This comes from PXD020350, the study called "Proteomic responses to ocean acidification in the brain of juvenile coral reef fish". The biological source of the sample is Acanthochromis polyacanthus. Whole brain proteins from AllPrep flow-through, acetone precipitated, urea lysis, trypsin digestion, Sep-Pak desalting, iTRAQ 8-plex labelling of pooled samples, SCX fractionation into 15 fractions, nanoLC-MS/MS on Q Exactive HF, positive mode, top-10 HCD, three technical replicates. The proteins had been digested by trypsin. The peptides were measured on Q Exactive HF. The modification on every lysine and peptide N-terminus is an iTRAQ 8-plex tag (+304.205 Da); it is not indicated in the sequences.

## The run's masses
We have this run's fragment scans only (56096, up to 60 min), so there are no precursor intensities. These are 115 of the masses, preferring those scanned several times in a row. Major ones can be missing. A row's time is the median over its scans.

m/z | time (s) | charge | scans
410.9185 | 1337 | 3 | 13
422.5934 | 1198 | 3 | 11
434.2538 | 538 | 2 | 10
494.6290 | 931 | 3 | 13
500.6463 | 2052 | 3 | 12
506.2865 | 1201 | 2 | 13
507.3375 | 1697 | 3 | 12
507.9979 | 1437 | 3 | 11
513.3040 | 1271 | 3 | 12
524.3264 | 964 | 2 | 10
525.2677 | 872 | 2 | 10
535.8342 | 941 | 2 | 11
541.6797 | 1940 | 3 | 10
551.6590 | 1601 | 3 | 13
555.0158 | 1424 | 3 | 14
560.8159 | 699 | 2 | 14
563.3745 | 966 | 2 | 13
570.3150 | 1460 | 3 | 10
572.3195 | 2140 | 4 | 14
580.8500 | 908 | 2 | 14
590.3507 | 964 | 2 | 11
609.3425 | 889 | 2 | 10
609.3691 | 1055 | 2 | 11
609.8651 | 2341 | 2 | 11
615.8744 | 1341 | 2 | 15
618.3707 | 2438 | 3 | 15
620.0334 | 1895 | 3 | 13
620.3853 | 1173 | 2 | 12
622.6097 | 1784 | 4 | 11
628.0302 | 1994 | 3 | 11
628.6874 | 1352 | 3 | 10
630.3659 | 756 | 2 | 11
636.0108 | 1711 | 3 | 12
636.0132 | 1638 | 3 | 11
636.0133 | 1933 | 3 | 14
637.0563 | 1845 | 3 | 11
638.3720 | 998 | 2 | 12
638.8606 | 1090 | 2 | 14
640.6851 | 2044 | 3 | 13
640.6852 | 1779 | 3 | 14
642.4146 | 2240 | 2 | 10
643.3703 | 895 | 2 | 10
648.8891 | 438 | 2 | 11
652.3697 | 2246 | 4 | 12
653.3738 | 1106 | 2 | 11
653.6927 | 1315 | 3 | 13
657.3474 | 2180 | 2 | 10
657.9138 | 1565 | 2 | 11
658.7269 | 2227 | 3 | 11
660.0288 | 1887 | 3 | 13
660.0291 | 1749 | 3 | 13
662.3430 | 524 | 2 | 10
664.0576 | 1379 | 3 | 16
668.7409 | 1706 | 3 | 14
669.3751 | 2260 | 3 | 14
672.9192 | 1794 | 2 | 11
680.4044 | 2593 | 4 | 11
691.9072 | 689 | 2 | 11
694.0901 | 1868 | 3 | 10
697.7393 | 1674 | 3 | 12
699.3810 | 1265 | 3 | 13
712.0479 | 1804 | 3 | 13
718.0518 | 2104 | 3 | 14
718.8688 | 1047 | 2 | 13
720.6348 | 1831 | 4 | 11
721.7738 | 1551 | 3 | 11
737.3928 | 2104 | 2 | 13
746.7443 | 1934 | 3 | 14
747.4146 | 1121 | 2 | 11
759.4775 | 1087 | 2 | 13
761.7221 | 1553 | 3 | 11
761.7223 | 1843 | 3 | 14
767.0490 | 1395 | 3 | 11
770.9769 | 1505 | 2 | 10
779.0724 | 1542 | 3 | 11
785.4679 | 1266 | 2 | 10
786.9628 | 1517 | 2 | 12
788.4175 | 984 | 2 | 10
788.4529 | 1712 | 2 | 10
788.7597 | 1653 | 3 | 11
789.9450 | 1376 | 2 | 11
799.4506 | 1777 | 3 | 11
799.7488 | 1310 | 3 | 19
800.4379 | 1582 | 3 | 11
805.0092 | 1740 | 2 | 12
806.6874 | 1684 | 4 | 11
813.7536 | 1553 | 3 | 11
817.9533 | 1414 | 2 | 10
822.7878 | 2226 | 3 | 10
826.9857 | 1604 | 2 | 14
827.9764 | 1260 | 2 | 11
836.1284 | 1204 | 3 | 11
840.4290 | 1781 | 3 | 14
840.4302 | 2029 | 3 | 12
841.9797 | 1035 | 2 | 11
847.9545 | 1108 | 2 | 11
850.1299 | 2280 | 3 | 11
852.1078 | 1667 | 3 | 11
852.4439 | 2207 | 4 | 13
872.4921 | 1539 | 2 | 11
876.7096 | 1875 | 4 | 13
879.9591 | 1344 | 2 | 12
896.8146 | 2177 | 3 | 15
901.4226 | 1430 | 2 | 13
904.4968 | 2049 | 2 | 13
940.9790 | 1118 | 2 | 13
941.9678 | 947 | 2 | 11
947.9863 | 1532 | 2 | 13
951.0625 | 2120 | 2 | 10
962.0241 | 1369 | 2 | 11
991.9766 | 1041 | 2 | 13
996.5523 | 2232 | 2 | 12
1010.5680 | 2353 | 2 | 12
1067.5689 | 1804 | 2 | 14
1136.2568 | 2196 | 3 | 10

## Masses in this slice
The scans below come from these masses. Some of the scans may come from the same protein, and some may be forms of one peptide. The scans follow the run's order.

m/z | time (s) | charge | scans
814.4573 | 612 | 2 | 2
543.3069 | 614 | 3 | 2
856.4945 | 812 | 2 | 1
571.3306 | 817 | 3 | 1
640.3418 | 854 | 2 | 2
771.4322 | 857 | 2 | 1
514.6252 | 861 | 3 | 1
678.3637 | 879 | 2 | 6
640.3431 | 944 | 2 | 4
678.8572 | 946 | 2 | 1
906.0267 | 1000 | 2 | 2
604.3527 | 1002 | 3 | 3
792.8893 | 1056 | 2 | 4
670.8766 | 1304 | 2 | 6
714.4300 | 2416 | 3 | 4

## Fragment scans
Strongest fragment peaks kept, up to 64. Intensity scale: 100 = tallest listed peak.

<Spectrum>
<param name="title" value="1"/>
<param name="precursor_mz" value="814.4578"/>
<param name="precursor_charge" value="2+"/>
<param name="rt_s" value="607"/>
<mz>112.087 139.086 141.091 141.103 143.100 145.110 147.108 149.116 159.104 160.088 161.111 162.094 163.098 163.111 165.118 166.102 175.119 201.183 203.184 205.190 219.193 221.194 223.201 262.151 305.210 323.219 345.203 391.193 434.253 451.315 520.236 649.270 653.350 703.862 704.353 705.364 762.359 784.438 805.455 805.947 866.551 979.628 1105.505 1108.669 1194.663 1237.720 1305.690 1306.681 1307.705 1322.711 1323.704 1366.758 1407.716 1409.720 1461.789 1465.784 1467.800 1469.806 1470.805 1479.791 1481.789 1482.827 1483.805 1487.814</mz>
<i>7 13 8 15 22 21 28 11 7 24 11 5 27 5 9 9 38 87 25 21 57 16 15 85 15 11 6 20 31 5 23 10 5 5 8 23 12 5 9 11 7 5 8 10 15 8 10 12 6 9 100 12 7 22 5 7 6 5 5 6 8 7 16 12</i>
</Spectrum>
Ions assigned: 175.119 = y1, 262.151 = y2, 391.193 = y3, 520.236 = y4, 649.270 = y5, 762.359 = y6, 1194.663 = y7, 434.253 = b1, 866.551 = b2, 979.628 = b3, 1108.669 = b4, 1237.720 = b5, 1366.758 = b6, 805.455 = prec-H2O++, 805.947 = prec-NH3++, 112.087 = immonium R-NH3, 305.210 = intact tag
ID: EKLEEESR
Probability: 99%

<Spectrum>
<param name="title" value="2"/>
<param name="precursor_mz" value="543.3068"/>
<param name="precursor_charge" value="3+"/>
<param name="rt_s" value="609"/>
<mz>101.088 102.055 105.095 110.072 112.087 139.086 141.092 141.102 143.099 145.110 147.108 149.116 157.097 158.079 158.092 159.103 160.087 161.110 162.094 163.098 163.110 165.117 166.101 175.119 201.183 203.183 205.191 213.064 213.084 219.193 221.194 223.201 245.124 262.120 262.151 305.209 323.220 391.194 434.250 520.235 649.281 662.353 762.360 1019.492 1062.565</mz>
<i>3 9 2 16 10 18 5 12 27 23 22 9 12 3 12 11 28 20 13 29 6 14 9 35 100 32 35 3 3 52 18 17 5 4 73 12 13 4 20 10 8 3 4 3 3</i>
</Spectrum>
The same neutral mass as scan 1, in a different charge state and at about the same time. Recurring here: scan 1's b1, y1, y2, y3, y4, y5 and y6.
Ions assigned: 175.119 = y1, 262.151 = y2, 391.194 = y3, 520.235 = y4, 649.281 = y5, 762.360 = y6, 434.250 = b1, 158.092 = y1-NH3, 245.124 = y2-NH3, 102.055 = immonium E, 112.087 = immonium R-NH3, 305.209 = intact tag
ID: EKLEEESR
Probability: 99%

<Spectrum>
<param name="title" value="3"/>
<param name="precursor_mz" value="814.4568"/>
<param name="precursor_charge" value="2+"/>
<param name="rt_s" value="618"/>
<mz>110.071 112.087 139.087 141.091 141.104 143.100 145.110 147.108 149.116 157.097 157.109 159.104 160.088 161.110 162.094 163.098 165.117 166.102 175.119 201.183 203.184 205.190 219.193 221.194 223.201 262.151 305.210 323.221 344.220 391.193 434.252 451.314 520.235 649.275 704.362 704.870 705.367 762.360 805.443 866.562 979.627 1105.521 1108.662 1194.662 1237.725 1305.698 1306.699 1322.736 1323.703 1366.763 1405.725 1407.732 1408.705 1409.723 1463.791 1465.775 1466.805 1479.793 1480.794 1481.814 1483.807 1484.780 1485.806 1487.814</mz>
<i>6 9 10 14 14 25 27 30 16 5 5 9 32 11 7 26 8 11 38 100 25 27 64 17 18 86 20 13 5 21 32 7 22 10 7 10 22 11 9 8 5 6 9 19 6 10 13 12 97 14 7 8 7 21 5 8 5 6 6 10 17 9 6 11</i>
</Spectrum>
The same neutral mass as scan 2, in a different charge state and at about the same time. The peaks in common include that scan's b1, y1, y2, y3, y4, y5 and y6.
Ions assigned: 175.119 = y1, 262.151 = y2, 391.193 = y3, 520.235 = y4, 649.275 = y5, 762.360 = y6, 1194.662 = y7, 434.252 = b1, 866.562 = b2, 979.627 = b3, 1237.725 = b5, 1366.763 = b6, 157.109 = y1-H2O, 805.443 = prec-H2O++, 112.087 = immonium R-NH3, 305.210 = intact tag
ID: EKLEEESR
Probability: 99%

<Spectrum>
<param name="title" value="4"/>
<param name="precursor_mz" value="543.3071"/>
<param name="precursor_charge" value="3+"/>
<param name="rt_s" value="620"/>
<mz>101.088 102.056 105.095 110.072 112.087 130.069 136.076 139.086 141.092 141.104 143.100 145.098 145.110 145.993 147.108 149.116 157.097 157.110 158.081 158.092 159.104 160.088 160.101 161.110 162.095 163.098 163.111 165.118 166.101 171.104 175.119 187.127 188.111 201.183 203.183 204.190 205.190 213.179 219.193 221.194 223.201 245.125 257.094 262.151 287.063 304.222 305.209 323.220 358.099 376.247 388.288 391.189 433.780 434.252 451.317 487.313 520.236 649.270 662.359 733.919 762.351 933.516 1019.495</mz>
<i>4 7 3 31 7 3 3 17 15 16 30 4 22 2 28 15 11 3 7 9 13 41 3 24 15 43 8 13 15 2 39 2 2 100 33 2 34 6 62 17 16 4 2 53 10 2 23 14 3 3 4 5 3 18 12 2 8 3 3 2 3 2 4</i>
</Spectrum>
The same neutral mass as scan 3, at another charge and at about the same time. Shared peaks include that scan's b1, y1, y2, y3, y4, y5 and y6.
Ions assigned: 175.119 = y1, 262.151 = y2, 391.189 = y3, 520.236 = y4, 649.270 = y5, 762.351 = y6, 434.252 = b1, 433.780 = b2++, 158.092 = y1-NH3, 245.125 = y2-NH3, 102.056 = immonium E, 112.087 = immonium R-NH3, 305.209 = intact tag
ID: EKLEEESR
Probability: 99%

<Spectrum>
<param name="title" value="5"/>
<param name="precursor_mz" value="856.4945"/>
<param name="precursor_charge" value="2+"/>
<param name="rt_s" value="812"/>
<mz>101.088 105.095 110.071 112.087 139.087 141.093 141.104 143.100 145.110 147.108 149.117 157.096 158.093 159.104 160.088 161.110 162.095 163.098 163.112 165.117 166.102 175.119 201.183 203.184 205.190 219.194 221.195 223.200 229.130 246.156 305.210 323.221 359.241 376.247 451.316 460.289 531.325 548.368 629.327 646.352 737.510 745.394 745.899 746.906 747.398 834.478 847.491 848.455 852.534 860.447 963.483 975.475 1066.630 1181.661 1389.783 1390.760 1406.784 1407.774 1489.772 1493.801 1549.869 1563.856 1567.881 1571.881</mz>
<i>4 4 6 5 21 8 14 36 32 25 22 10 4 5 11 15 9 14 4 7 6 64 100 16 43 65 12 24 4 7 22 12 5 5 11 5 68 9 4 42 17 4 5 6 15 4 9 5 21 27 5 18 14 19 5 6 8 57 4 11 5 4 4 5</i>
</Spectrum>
Ions assigned: 175.119 = y1, 246.156 = y2, 359.241 = y3, 460.289 = y4, 531.325 = y5, 646.352 = y6, 860.447 = y8, 975.475 = y9, 737.510 = b1, 852.534 = b2, 1066.630 = b4, 1181.661 = b5, 158.093 = y1-NH3, 229.130 = y2-NH3, 629.327 = y6-NH3, 847.491 = prec-H2O++, 112.087 = immonium R-NH3, 305.210 = intact tag
ID: KDVDDATLAR
Probability: 99%

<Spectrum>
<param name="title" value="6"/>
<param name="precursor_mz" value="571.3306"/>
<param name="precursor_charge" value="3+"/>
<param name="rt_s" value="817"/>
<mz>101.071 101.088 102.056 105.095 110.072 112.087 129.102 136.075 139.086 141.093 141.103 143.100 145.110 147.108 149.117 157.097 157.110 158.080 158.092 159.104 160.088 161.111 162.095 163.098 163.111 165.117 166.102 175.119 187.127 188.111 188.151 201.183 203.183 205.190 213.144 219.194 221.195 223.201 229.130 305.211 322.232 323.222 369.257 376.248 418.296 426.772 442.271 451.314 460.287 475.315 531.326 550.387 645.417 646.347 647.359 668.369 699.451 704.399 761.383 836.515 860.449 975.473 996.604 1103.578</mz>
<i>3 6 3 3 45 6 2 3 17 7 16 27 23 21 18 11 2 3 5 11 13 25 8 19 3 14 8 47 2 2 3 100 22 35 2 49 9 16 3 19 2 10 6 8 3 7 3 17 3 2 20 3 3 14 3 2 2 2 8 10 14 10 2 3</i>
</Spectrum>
Same neutral mass as scan 5, in a different charge state and at about the same time. Shared peaks include that scan's y1, y4, y5, y6, y8 and y9.
Ions assigned: 175.119 = y1, 460.287 = y4, 531.326 = y5, 646.347 = y6, 761.383 = y7, 860.449 = y8, 975.473 = y9, 369.257 = b1++, 426.772 = b2++, 157.110 = y1-H2O, 158.092 = y1-NH3, 229.130 = y2-NH3, 442.271 = y4-H2O, 668.369 = b7-H2O++, 112.087 = immonium R-NH3, 305.211 = intact tag
ID: KDVDDATLAR
Probability: 99%

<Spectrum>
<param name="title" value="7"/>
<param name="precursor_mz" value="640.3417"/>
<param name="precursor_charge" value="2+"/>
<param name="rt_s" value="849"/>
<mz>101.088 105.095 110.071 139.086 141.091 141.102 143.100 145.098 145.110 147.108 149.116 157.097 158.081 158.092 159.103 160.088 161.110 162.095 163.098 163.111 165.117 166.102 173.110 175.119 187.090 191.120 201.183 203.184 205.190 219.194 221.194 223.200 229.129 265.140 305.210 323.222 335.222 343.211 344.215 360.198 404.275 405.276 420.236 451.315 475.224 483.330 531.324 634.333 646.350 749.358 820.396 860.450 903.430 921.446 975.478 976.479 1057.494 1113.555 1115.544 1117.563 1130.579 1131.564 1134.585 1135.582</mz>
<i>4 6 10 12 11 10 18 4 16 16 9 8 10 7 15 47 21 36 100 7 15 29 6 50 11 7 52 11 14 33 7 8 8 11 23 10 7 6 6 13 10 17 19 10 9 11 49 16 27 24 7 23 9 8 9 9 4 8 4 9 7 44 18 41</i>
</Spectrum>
Compared with scan 6, this peptide measures about 432.30 Da lighter. Recurring here: scan 6's y1, y5, y6 and y8.
Ions assigned: 175.119 = y1, 531.324 = y5, 646.350 = y6, 860.450 = y8, 420.236 = b1, 634.333 = b3, 749.358 = b4, 820.396 = b5, 921.446 = b6, 158.092 = y1-NH3, 229.129 = y2-NH3, 903.430 = b6-H2O, 305.210 = intact tag
ID: DVDDATLAR
Probability: 99%

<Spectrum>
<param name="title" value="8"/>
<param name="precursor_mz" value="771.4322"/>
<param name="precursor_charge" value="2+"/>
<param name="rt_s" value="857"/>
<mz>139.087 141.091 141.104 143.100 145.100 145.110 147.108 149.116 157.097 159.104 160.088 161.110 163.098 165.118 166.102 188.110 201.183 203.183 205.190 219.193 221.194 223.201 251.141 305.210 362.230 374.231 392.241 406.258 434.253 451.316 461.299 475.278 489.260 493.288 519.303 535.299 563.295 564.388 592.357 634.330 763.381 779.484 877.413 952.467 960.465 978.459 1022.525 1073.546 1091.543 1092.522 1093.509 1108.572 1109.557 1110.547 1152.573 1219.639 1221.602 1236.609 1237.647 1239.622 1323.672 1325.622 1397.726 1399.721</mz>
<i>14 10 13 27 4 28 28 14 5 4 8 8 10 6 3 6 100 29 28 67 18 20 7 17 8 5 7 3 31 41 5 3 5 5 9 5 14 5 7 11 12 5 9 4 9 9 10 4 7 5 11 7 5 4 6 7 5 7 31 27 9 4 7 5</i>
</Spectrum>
Ions assigned: 451.316 = y1, 779.484 = y4, 434.253 = b1, 563.295 = b2, 634.330 = b3, 763.381 = b4, 877.413 = b5, 978.459 = b6, 1091.543 = b7, 1073.546 = b7-H2O, 406.258 = a1, 535.299 = a2, 305.210 = intact tag
ID: EEAENTLK
Probability: 99%

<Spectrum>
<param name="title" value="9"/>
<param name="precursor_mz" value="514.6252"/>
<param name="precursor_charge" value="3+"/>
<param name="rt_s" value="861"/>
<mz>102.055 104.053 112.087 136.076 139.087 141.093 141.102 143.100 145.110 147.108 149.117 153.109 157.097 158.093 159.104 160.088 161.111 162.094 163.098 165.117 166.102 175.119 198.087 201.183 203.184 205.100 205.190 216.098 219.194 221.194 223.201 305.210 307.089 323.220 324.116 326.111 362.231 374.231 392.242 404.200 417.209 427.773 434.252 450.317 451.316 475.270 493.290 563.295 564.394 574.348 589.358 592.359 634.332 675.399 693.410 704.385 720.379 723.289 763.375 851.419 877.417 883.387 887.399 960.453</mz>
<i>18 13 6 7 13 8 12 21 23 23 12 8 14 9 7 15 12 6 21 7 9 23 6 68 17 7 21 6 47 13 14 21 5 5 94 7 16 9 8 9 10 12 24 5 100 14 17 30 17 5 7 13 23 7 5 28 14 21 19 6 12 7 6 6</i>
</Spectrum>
Same neutral mass as scan 8, in a different charge state and at about the same time. Recurring here: that scan's b1, b2, b3, b4, b5 and y1.
Ions assigned: 451.316 = y1, 564.394 = y2, 434.252 = b1, 563.295 = b2, 634.332 = b3, 763.375 = b4, 877.417 = b5, 960.453 = b6-H2O, 102.055 = immonium E, 305.210 = intact tag
ID: EEAENTLK
Probability: 99%

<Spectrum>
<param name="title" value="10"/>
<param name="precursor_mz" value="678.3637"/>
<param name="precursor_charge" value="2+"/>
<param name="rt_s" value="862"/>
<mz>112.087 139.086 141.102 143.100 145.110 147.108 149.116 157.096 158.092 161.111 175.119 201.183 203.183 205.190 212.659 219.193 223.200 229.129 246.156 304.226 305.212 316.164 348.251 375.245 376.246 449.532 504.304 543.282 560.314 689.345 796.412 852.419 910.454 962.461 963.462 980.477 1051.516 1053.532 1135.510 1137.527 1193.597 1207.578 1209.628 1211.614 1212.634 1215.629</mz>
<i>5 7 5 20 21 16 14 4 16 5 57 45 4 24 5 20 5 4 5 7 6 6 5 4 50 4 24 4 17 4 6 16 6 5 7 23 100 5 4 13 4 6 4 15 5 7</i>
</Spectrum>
Ions assigned: 175.119 = y1, 246.156 = y2, 560.314 = y5, 852.419 = y7, 980.477 = y8, 376.246 = b1, 504.304 = b2, 796.412 = b4, 910.454 = b5, 158.092 = y1-NH3, 229.129 = y2-NH3, 316.164 = y3-NH3, 543.282 = y5-NH3, 962.461 = y8-H2O, 348.251 = a1, 112.087 = immonium R-NH3, 305.212 = intact tag
ID: AQYENLSAR
Probability: 99%

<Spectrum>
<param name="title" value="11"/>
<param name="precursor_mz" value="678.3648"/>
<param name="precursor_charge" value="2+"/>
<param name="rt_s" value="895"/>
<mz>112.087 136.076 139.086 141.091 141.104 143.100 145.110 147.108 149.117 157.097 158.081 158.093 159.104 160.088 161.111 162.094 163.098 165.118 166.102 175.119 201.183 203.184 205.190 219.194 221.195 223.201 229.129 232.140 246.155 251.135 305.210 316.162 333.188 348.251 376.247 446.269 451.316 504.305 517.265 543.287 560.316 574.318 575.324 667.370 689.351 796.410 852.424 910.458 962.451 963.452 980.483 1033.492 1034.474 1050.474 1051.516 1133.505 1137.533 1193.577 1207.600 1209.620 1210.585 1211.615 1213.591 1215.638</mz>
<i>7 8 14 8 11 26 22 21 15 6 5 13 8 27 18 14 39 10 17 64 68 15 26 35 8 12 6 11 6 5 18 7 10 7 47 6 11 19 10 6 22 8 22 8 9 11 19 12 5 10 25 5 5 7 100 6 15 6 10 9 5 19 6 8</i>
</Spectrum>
Same precursor as scan 10. Shared peaks include scan 10's b2, b4, b5, y1, y2, y5, y7 and y8.
Ions assigned: 175.119 = y1, 246.155 = y2, 333.188 = y3, 446.269 = y4, 560.316 = y5, 689.351 = y6, 852.424 = y7, 980.483 = y8, 376.247 = b1, 504.305 = b2, 667.370 = b3, 796.410 = b4, 910.458 = b5, 158.093 = y1-NH3, 229.129 = y2-NH3, 316.162 = y3-NH3, 543.287 = y5-NH3, 962.451 = y8-H2O, 963.452 = y8-NH3, 348.251 = a1, 112.087 = immonium R-NH3, 136.076 = immonium Y, 305.210 = intact tag
ID: AQYENLSAR
Probability: 99%

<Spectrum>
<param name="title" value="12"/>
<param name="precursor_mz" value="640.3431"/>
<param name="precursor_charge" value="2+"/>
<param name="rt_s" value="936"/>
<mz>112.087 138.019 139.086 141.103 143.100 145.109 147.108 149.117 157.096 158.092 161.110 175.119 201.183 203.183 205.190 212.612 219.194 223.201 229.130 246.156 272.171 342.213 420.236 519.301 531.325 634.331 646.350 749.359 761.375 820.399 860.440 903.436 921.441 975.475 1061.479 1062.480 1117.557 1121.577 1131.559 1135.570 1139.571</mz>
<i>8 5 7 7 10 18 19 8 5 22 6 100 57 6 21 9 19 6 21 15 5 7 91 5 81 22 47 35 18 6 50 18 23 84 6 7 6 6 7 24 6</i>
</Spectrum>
Same precursor as scan 7. Recurring here: that scan's b3, b4, b5, b6, y1, y5, y6 and y8.
Ions assigned: 175.119 = y1, 246.156 = y2, 531.325 = y5, 646.350 = y6, 761.375 = y7, 860.440 = y8, 420.236 = b1, 519.301 = b2, 634.331 = b3, 749.359 = b4, 820.399 = b5, 921.441 = b6, 158.092 = y1-NH3, 229.130 = y2-NH3, 342.213 = y3-NH3, 903.436 = b6-H2O, 112.087 = immonium R-NH3
ID: DVDDATLAR
Probability: 99%

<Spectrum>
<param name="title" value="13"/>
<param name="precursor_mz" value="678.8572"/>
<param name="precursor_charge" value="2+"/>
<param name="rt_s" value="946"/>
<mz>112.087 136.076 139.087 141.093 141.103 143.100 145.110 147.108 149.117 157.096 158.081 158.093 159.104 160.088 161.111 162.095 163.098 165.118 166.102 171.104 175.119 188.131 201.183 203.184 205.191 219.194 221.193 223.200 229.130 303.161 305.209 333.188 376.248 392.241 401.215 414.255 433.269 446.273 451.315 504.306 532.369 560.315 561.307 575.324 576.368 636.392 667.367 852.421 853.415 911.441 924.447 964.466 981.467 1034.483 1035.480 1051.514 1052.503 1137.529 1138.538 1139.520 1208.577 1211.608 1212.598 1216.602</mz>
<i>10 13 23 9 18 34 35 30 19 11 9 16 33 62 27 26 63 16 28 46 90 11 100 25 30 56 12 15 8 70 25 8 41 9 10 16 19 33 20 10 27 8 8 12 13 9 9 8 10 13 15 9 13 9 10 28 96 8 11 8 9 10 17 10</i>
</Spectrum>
Relative to scan 11, the neutral mass is about 0.98 Da heavier. The peaks in common include scan 11's b1, b2, b3, y1, y3 and y4. Shifted by that mass: that scan's b5 to 911.441, y5 to 561.307, y7 to 853.415, y8 to 981.467.
Ions assigned: 175.119 = y1, 333.188 = y3, 446.273 = y4, 561.307 = y5, 853.415 = y7, 981.467 = y8, 376.248 = b1, 504.306 = b2, 667.367 = b3, 911.441 = b5, 158.093 = y1-NH3, 229.130 = y2-NH3, 112.087 = immonium R-NH3, 136.076 = immonium Y
ID: AQYEN[Deamidated]LSAR
Probability: 95%

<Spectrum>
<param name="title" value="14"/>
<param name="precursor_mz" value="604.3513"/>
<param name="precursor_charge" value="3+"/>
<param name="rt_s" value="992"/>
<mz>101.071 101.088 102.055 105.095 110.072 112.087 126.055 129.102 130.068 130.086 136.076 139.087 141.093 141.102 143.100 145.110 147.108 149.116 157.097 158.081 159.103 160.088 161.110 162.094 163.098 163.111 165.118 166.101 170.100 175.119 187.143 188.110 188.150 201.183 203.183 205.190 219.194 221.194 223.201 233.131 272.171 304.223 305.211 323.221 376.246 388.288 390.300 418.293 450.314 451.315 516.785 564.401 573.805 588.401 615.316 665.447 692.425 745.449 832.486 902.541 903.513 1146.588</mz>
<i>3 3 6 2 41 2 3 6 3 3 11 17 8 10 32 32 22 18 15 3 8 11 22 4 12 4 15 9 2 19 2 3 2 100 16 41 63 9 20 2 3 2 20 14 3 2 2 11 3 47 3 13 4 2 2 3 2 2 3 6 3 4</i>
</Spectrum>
Compared with scan 9, this peptide measures about 269.18 Da heavier. Shared peaks include scan 9's y1 and y2. Moved by the same mass: that scan's b2 to 832.486 (b4 here), b3 to 903.513 (b5 here), b5 to 1146.588 (b7 here).
Ions assigned: 451.315 = y1, 564.401 = y2, 665.447 = y3, 418.293 = b1, 832.486 = b4, 903.513 = b5, 516.785 = b6++, 1146.588 = b7, 573.805 = b7++, 615.316 = b8-H2O++, 390.300 = a1, 102.055 = immonium E, 112.087 = immonium R-NH3, 305.211 = intact tag
ID: LREEAENTLK
Probability: 90%

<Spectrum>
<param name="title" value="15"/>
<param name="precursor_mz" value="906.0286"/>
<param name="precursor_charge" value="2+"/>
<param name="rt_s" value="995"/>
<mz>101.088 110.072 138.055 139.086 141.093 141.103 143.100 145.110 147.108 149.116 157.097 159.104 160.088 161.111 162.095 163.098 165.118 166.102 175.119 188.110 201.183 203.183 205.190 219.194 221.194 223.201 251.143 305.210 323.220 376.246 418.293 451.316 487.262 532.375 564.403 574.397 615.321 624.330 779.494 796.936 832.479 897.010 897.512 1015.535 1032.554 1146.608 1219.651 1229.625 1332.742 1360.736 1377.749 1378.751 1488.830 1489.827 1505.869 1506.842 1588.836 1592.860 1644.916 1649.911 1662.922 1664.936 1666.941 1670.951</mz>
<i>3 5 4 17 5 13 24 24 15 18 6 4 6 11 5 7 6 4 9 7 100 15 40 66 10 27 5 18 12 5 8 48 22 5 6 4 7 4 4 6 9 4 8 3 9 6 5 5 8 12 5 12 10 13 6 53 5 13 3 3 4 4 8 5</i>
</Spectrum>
Same neutral mass as scan 14, in a different charge state and at about the same time. The peaks in common include scan 14's b1, b4, b7, y1 and y2.
Ions assigned: 451.316 = y1, 564.403 = y2, 779.494 = y4, 418.293 = b1, 574.397 = b2, 832.479 = b4, 1032.554 = b6, 1146.608 = b7, 624.330 = b8++, 1360.736 = b9, 1219.651 = y8-H2O, 1015.535 = b6-NH3, 1229.625 = b8-H2O, 615.321 = b8-H2O++, 1332.742 = a9, 897.010 = prec-H2O++, 897.512 = prec-NH3++, 305.210 = intact tag
ID: LREEAENTLK
Probability: 99%

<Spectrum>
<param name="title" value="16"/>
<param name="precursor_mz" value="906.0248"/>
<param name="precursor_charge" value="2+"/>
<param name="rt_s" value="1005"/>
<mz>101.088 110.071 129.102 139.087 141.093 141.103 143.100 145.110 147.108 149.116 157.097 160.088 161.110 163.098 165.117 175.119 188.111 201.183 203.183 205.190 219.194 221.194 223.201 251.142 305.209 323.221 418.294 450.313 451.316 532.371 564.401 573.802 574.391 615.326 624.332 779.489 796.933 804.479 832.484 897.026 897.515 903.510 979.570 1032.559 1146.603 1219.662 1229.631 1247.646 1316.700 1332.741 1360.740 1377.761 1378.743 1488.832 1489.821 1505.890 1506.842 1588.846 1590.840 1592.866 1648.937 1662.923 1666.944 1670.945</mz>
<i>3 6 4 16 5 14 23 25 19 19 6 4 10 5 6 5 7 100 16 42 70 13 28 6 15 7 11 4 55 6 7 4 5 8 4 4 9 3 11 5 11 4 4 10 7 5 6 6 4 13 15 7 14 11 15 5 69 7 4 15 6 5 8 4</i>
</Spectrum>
Same neutral mass as scan 14, at another charge and at about the same time. Shared peaks include that scan's b1, b4, b5, b7, b7++, y1 and y2.
Ions assigned: 451.316 = y1, 564.401 = y2, 779.489 = y4, 979.570 = y6, 418.294 = b1, 574.391 = b2, 832.484 = b4, 903.510 = b5, 1032.559 = b6, 1146.603 = b7, 573.802 = b7++, 1247.646 = b8, 624.332 = b8++, 1360.740 = b9, 1229.631 = b8-H2O, 615.326 = b8-H2O++, 1332.741 = a9, 897.026 = prec-H2O++, 897.515 = prec-NH3++, 305.209 = intact tag
ID: LREEAENTLK
Probability: 99%

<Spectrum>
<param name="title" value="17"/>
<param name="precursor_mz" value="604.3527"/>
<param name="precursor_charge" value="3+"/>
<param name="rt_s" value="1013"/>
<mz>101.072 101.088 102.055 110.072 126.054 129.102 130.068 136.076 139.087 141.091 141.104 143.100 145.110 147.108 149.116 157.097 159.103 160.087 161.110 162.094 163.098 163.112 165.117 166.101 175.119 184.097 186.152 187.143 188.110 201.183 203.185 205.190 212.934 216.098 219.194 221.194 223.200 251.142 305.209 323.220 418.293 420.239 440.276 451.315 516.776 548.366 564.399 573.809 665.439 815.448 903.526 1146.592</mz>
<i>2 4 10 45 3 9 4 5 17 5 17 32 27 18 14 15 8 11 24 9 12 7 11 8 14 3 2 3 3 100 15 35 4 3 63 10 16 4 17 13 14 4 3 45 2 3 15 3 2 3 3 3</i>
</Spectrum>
The same neutral mass as scan 16, at another charge and at about the same time. The peaks in common include scan 16's b1, b5, b7, b7++, y1 and y2.
Ions assigned: 451.315 = y1, 564.399 = y2, 665.439 = y3, 418.293 = b1, 903.526 = b5, 516.776 = b6++, 1146.592 = b7, 573.809 = b7++, 815.448 = b4-NH3, 102.055 = immonium E, 305.209 = intact tag
ID: LREEAENTLK
Probability: 90%

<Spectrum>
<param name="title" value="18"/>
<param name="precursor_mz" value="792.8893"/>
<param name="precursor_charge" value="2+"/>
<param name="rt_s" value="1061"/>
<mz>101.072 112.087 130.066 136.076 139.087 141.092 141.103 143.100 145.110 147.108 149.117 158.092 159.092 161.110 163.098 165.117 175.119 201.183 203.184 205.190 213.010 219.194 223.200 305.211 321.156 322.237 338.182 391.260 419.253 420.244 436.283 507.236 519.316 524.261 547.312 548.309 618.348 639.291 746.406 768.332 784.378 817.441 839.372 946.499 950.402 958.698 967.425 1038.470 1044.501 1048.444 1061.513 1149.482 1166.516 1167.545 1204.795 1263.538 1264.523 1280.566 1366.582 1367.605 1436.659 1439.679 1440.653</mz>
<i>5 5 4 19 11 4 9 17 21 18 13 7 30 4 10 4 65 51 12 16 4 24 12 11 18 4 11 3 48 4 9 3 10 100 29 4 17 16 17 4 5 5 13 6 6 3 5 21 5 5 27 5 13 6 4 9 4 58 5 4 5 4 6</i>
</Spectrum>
Ions assigned: 175.119 = y1, 338.182 = y2, 524.261 = y3, 639.291 = y4, 768.332 = y5, 839.372 = y6, 967.425 = y7, 1038.470 = y8, 1166.516 = y9, 419.253 = b1, 547.312 = b2, 618.348 = b3, 746.406 = b4, 817.441 = b5, 946.499 = b6, 1061.513 = b7, 158.092 = y1-NH3, 321.156 = y2-NH3, 507.236 = y3-NH3, 950.402 = y7-NH3, 1149.482 = y9-NH3, 1044.501 = b7-NH3, 391.260 = a1, 519.316 = a2, 784.378 = prec-NH3++, 101.072 = immonium Q, 112.087 = immonium R-NH3, 136.076 = immonium Y, 159.092 = immonium W, 305.211 = intact tag
ID: NQAQAEDWYR
Probability: 99%

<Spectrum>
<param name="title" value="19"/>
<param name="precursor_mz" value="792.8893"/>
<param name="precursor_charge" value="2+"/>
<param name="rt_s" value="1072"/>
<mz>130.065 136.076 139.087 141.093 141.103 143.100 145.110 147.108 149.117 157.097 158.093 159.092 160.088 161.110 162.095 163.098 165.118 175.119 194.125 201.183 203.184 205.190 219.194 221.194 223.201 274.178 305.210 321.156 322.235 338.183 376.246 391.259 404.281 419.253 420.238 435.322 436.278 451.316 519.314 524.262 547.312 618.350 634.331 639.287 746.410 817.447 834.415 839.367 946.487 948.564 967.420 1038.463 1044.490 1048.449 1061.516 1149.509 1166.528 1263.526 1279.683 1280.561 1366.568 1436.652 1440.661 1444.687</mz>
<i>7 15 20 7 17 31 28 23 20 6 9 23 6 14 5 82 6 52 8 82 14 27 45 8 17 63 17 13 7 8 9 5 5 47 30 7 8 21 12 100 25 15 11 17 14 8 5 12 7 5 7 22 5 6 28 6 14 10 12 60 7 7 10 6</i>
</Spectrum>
The same precursor as scan 18 and at about the same time. Shared peaks include that scan's y1, y2, y3, y4, y6, y7, y8 and y9.
Ions assigned: 175.119 = y1, 338.183 = y2, 524.262 = y3, 639.287 = y4, 839.367 = y6, 967.420 = y7, 1038.463 = y8, 1166.528 = y9, 419.253 = b1, 547.312 = b2, 618.350 = b3, 746.410 = b4, 817.447 = b5, 946.487 = b6, 1061.516 = b7, 158.093 = y1-NH3, 321.156 = y2-NH3, 1044.490 = b7-NH3, 391.259 = a1, 519.314 = a2, 136.076 = immonium Y, 159.092 = immonium W, 305.210 = intact tag
ID: NQAQAEDWYR
Probability: 99%

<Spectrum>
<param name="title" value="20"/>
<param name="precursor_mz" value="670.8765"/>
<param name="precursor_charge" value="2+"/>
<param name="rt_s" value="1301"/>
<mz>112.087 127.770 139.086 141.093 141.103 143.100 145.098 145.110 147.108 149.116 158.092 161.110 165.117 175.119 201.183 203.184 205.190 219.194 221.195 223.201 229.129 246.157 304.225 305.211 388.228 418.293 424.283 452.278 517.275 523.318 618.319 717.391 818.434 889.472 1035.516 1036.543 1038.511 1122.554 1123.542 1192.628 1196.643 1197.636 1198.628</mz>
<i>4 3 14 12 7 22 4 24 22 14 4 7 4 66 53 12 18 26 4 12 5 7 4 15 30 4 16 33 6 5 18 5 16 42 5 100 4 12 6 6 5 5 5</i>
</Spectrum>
Ions assigned: 175.119 = y1, 246.157 = y2, 388.228 = y4, 517.275 = y5, 618.319 = y6, 717.391 = y7, 818.434 = y8, 889.472 = y9, 452.278 = b1, 523.318 = b2, 158.092 = y1-NH3, 229.129 = y2-NH3, 424.283 = a1, 112.087 = immonium R-NH3, 305.211 = intact tag
ID: FATVTEAAAR
Probability: 99%

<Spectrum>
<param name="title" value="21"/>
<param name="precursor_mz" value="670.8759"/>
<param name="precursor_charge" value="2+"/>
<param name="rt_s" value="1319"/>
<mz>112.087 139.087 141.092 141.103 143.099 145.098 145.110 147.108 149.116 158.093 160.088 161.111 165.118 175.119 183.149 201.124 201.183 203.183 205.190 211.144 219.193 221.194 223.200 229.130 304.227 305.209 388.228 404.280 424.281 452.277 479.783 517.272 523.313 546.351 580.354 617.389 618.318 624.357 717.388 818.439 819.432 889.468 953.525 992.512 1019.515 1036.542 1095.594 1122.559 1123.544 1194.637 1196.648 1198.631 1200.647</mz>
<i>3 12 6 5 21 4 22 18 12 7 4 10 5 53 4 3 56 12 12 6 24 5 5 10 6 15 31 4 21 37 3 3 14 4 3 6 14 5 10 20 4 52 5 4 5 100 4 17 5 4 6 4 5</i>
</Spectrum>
Same precursor as scan 20 and at about the same time. Shared peaks include scan 20's b2, y1, y4, y5, y6, y7, y8 and y9.
Ions assigned: 175.119 = y1, 388.228 = y4, 517.272 = y5, 618.318 = y6, 717.388 = y7, 818.439 = y8, 889.468 = y9, 452.277 = b1, 523.313 = b2, 624.357 = b3, 953.525 = b6, 1095.594 = b8, 158.093 = y1-NH3, 229.130 = y2-NH3, 424.281 = a1, 112.087 = immonium R-NH3, 305.209 = intact tag
ID: FATVTEAAAR
Probability: 99%

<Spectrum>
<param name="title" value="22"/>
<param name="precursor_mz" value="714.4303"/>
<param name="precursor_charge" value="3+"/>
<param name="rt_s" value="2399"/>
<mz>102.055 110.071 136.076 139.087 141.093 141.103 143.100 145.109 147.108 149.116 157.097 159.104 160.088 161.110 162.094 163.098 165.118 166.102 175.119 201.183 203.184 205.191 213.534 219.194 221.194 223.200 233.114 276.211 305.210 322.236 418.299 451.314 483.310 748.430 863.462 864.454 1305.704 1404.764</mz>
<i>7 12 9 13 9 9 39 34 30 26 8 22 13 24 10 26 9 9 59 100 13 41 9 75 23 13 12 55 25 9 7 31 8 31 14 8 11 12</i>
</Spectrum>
Ions assigned: 175.119 = y1, 748.430 = y6, 863.462 = y7, 1305.704 = y11, 1404.764 = y12, 483.310 = b3++, 102.055 = immonium E, 305.210 = intact tag
ID: KVESLLDEIAFLR
Probability: 99%

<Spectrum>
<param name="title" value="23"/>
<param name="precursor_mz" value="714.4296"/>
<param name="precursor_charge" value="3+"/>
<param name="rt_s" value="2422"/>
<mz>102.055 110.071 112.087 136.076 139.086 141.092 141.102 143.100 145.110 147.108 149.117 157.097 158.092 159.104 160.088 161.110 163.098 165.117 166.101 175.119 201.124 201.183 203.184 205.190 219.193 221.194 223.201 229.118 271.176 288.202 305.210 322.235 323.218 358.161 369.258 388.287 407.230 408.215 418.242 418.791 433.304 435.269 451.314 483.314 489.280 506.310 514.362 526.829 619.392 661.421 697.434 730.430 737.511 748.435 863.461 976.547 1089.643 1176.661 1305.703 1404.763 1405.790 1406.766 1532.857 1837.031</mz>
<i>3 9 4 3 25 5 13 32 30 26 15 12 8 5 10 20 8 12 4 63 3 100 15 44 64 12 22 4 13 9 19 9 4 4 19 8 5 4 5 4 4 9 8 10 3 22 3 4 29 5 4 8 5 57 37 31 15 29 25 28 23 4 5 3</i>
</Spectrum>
The same precursor as scan 22 and at about the same time. The peaks in common include scan 22's b3++, y1, y6, y7, y11 and y12.
Ions assigned: 175.119 = y1, 288.202 = y2, 435.269 = y3, 506.310 = y4, 619.392 = y5, 748.435 = y6, 863.461 = y7, 976.547 = y8, 1089.643 = y9, 1176.661 = y10, 1305.703 = y11, 1404.763 = y12, 737.511 = b1, 369.258 = b1++, 418.791 = b2++, 483.314 = b3++, 526.829 = b4++, 697.434 = b7++, 158.092 = y1-NH3, 271.176 = y2-NH3, 418.242 = y3-NH3, 489.280 = y4-NH3, 730.430 = y6-H2O, 1837.031 = b11-NH3, 201.124 = int SL, 229.118 = int VE, 358.161 = int LDE, 102.055 = immonium E, 112.087 = immonium R-NH3, 305.210 = intact tag
ID: KVESLLDEIAFLR
Probability: 99%

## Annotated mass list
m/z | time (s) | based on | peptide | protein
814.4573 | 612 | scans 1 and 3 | EKLEEESR | Neuronal intermediate filament family member 1 (A0A3Q1FXX1)
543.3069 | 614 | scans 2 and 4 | EKLEEESR | Neuronal intermediate filament family member 1 (A0A3Q1FXX1)
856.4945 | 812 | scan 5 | KDVDDATLAR | Neuronal intermediate filament family member 1 (A0A3Q1FXX1)
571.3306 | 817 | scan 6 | KDVDDATLAR | Neuronal intermediate filament family member 1 (A0A3Q1FXX1)
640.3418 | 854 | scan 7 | DVDDATLAR | Neuronal intermediate filament family member 1 (A0A3Q1FXX1)
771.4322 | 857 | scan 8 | EEAENTLK | Neuronal intermediate filament family member 1 (A0A3Q1FXX1)
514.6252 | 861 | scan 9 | EEAENTLK | Neuronal intermediate filament family member 1 (A0A3Q1FXX1)
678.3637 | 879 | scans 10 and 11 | AQYENLSAR | Neuronal intermediate filament family member 1 (A0A3Q1FXX1)
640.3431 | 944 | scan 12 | DVDDATLAR | Neuronal intermediate filament family member 1 (A0A3Q1FXX1)
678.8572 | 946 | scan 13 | AQYEN[Deamidated]LSAR | Neuronal intermediate filament family member 1 (A0A3Q1FXX1)
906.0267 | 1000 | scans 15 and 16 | LREEAENTLK | Neuronal intermediate filament family member 1 (A0A3Q1FXX1)
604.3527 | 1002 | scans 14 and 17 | LREEAENTLK | Neuronal intermediate filament family member 1 (A0A3Q1FXX1)
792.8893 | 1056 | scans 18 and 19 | NQAQAEDWYR | Neuronal intermediate filament family member 1 (A0A3Q1FXX1)
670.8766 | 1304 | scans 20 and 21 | FATVTEAAAR | Neuronal intermediate filament family member 1 (A0A3Q1FXX1)
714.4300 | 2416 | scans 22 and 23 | KVESLLDEIAFLR | Neuronal intermediate filament family member 1 (A0A3Q1FXX1)

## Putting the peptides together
- Scans 1, 2, 3, 4, 5, 6, 7, 8, 9, 10, 11, 12, 13, 14, 15, 16, 17, 18, 19, 20, 21, 22 and 23: 9 peptides of Neuronal intermediate filament family member 1 (A0A3Q1FXX1). These scans cover residues 182-199, 203-212, 218-230, 269-287 and 290-299 of its 524 residues.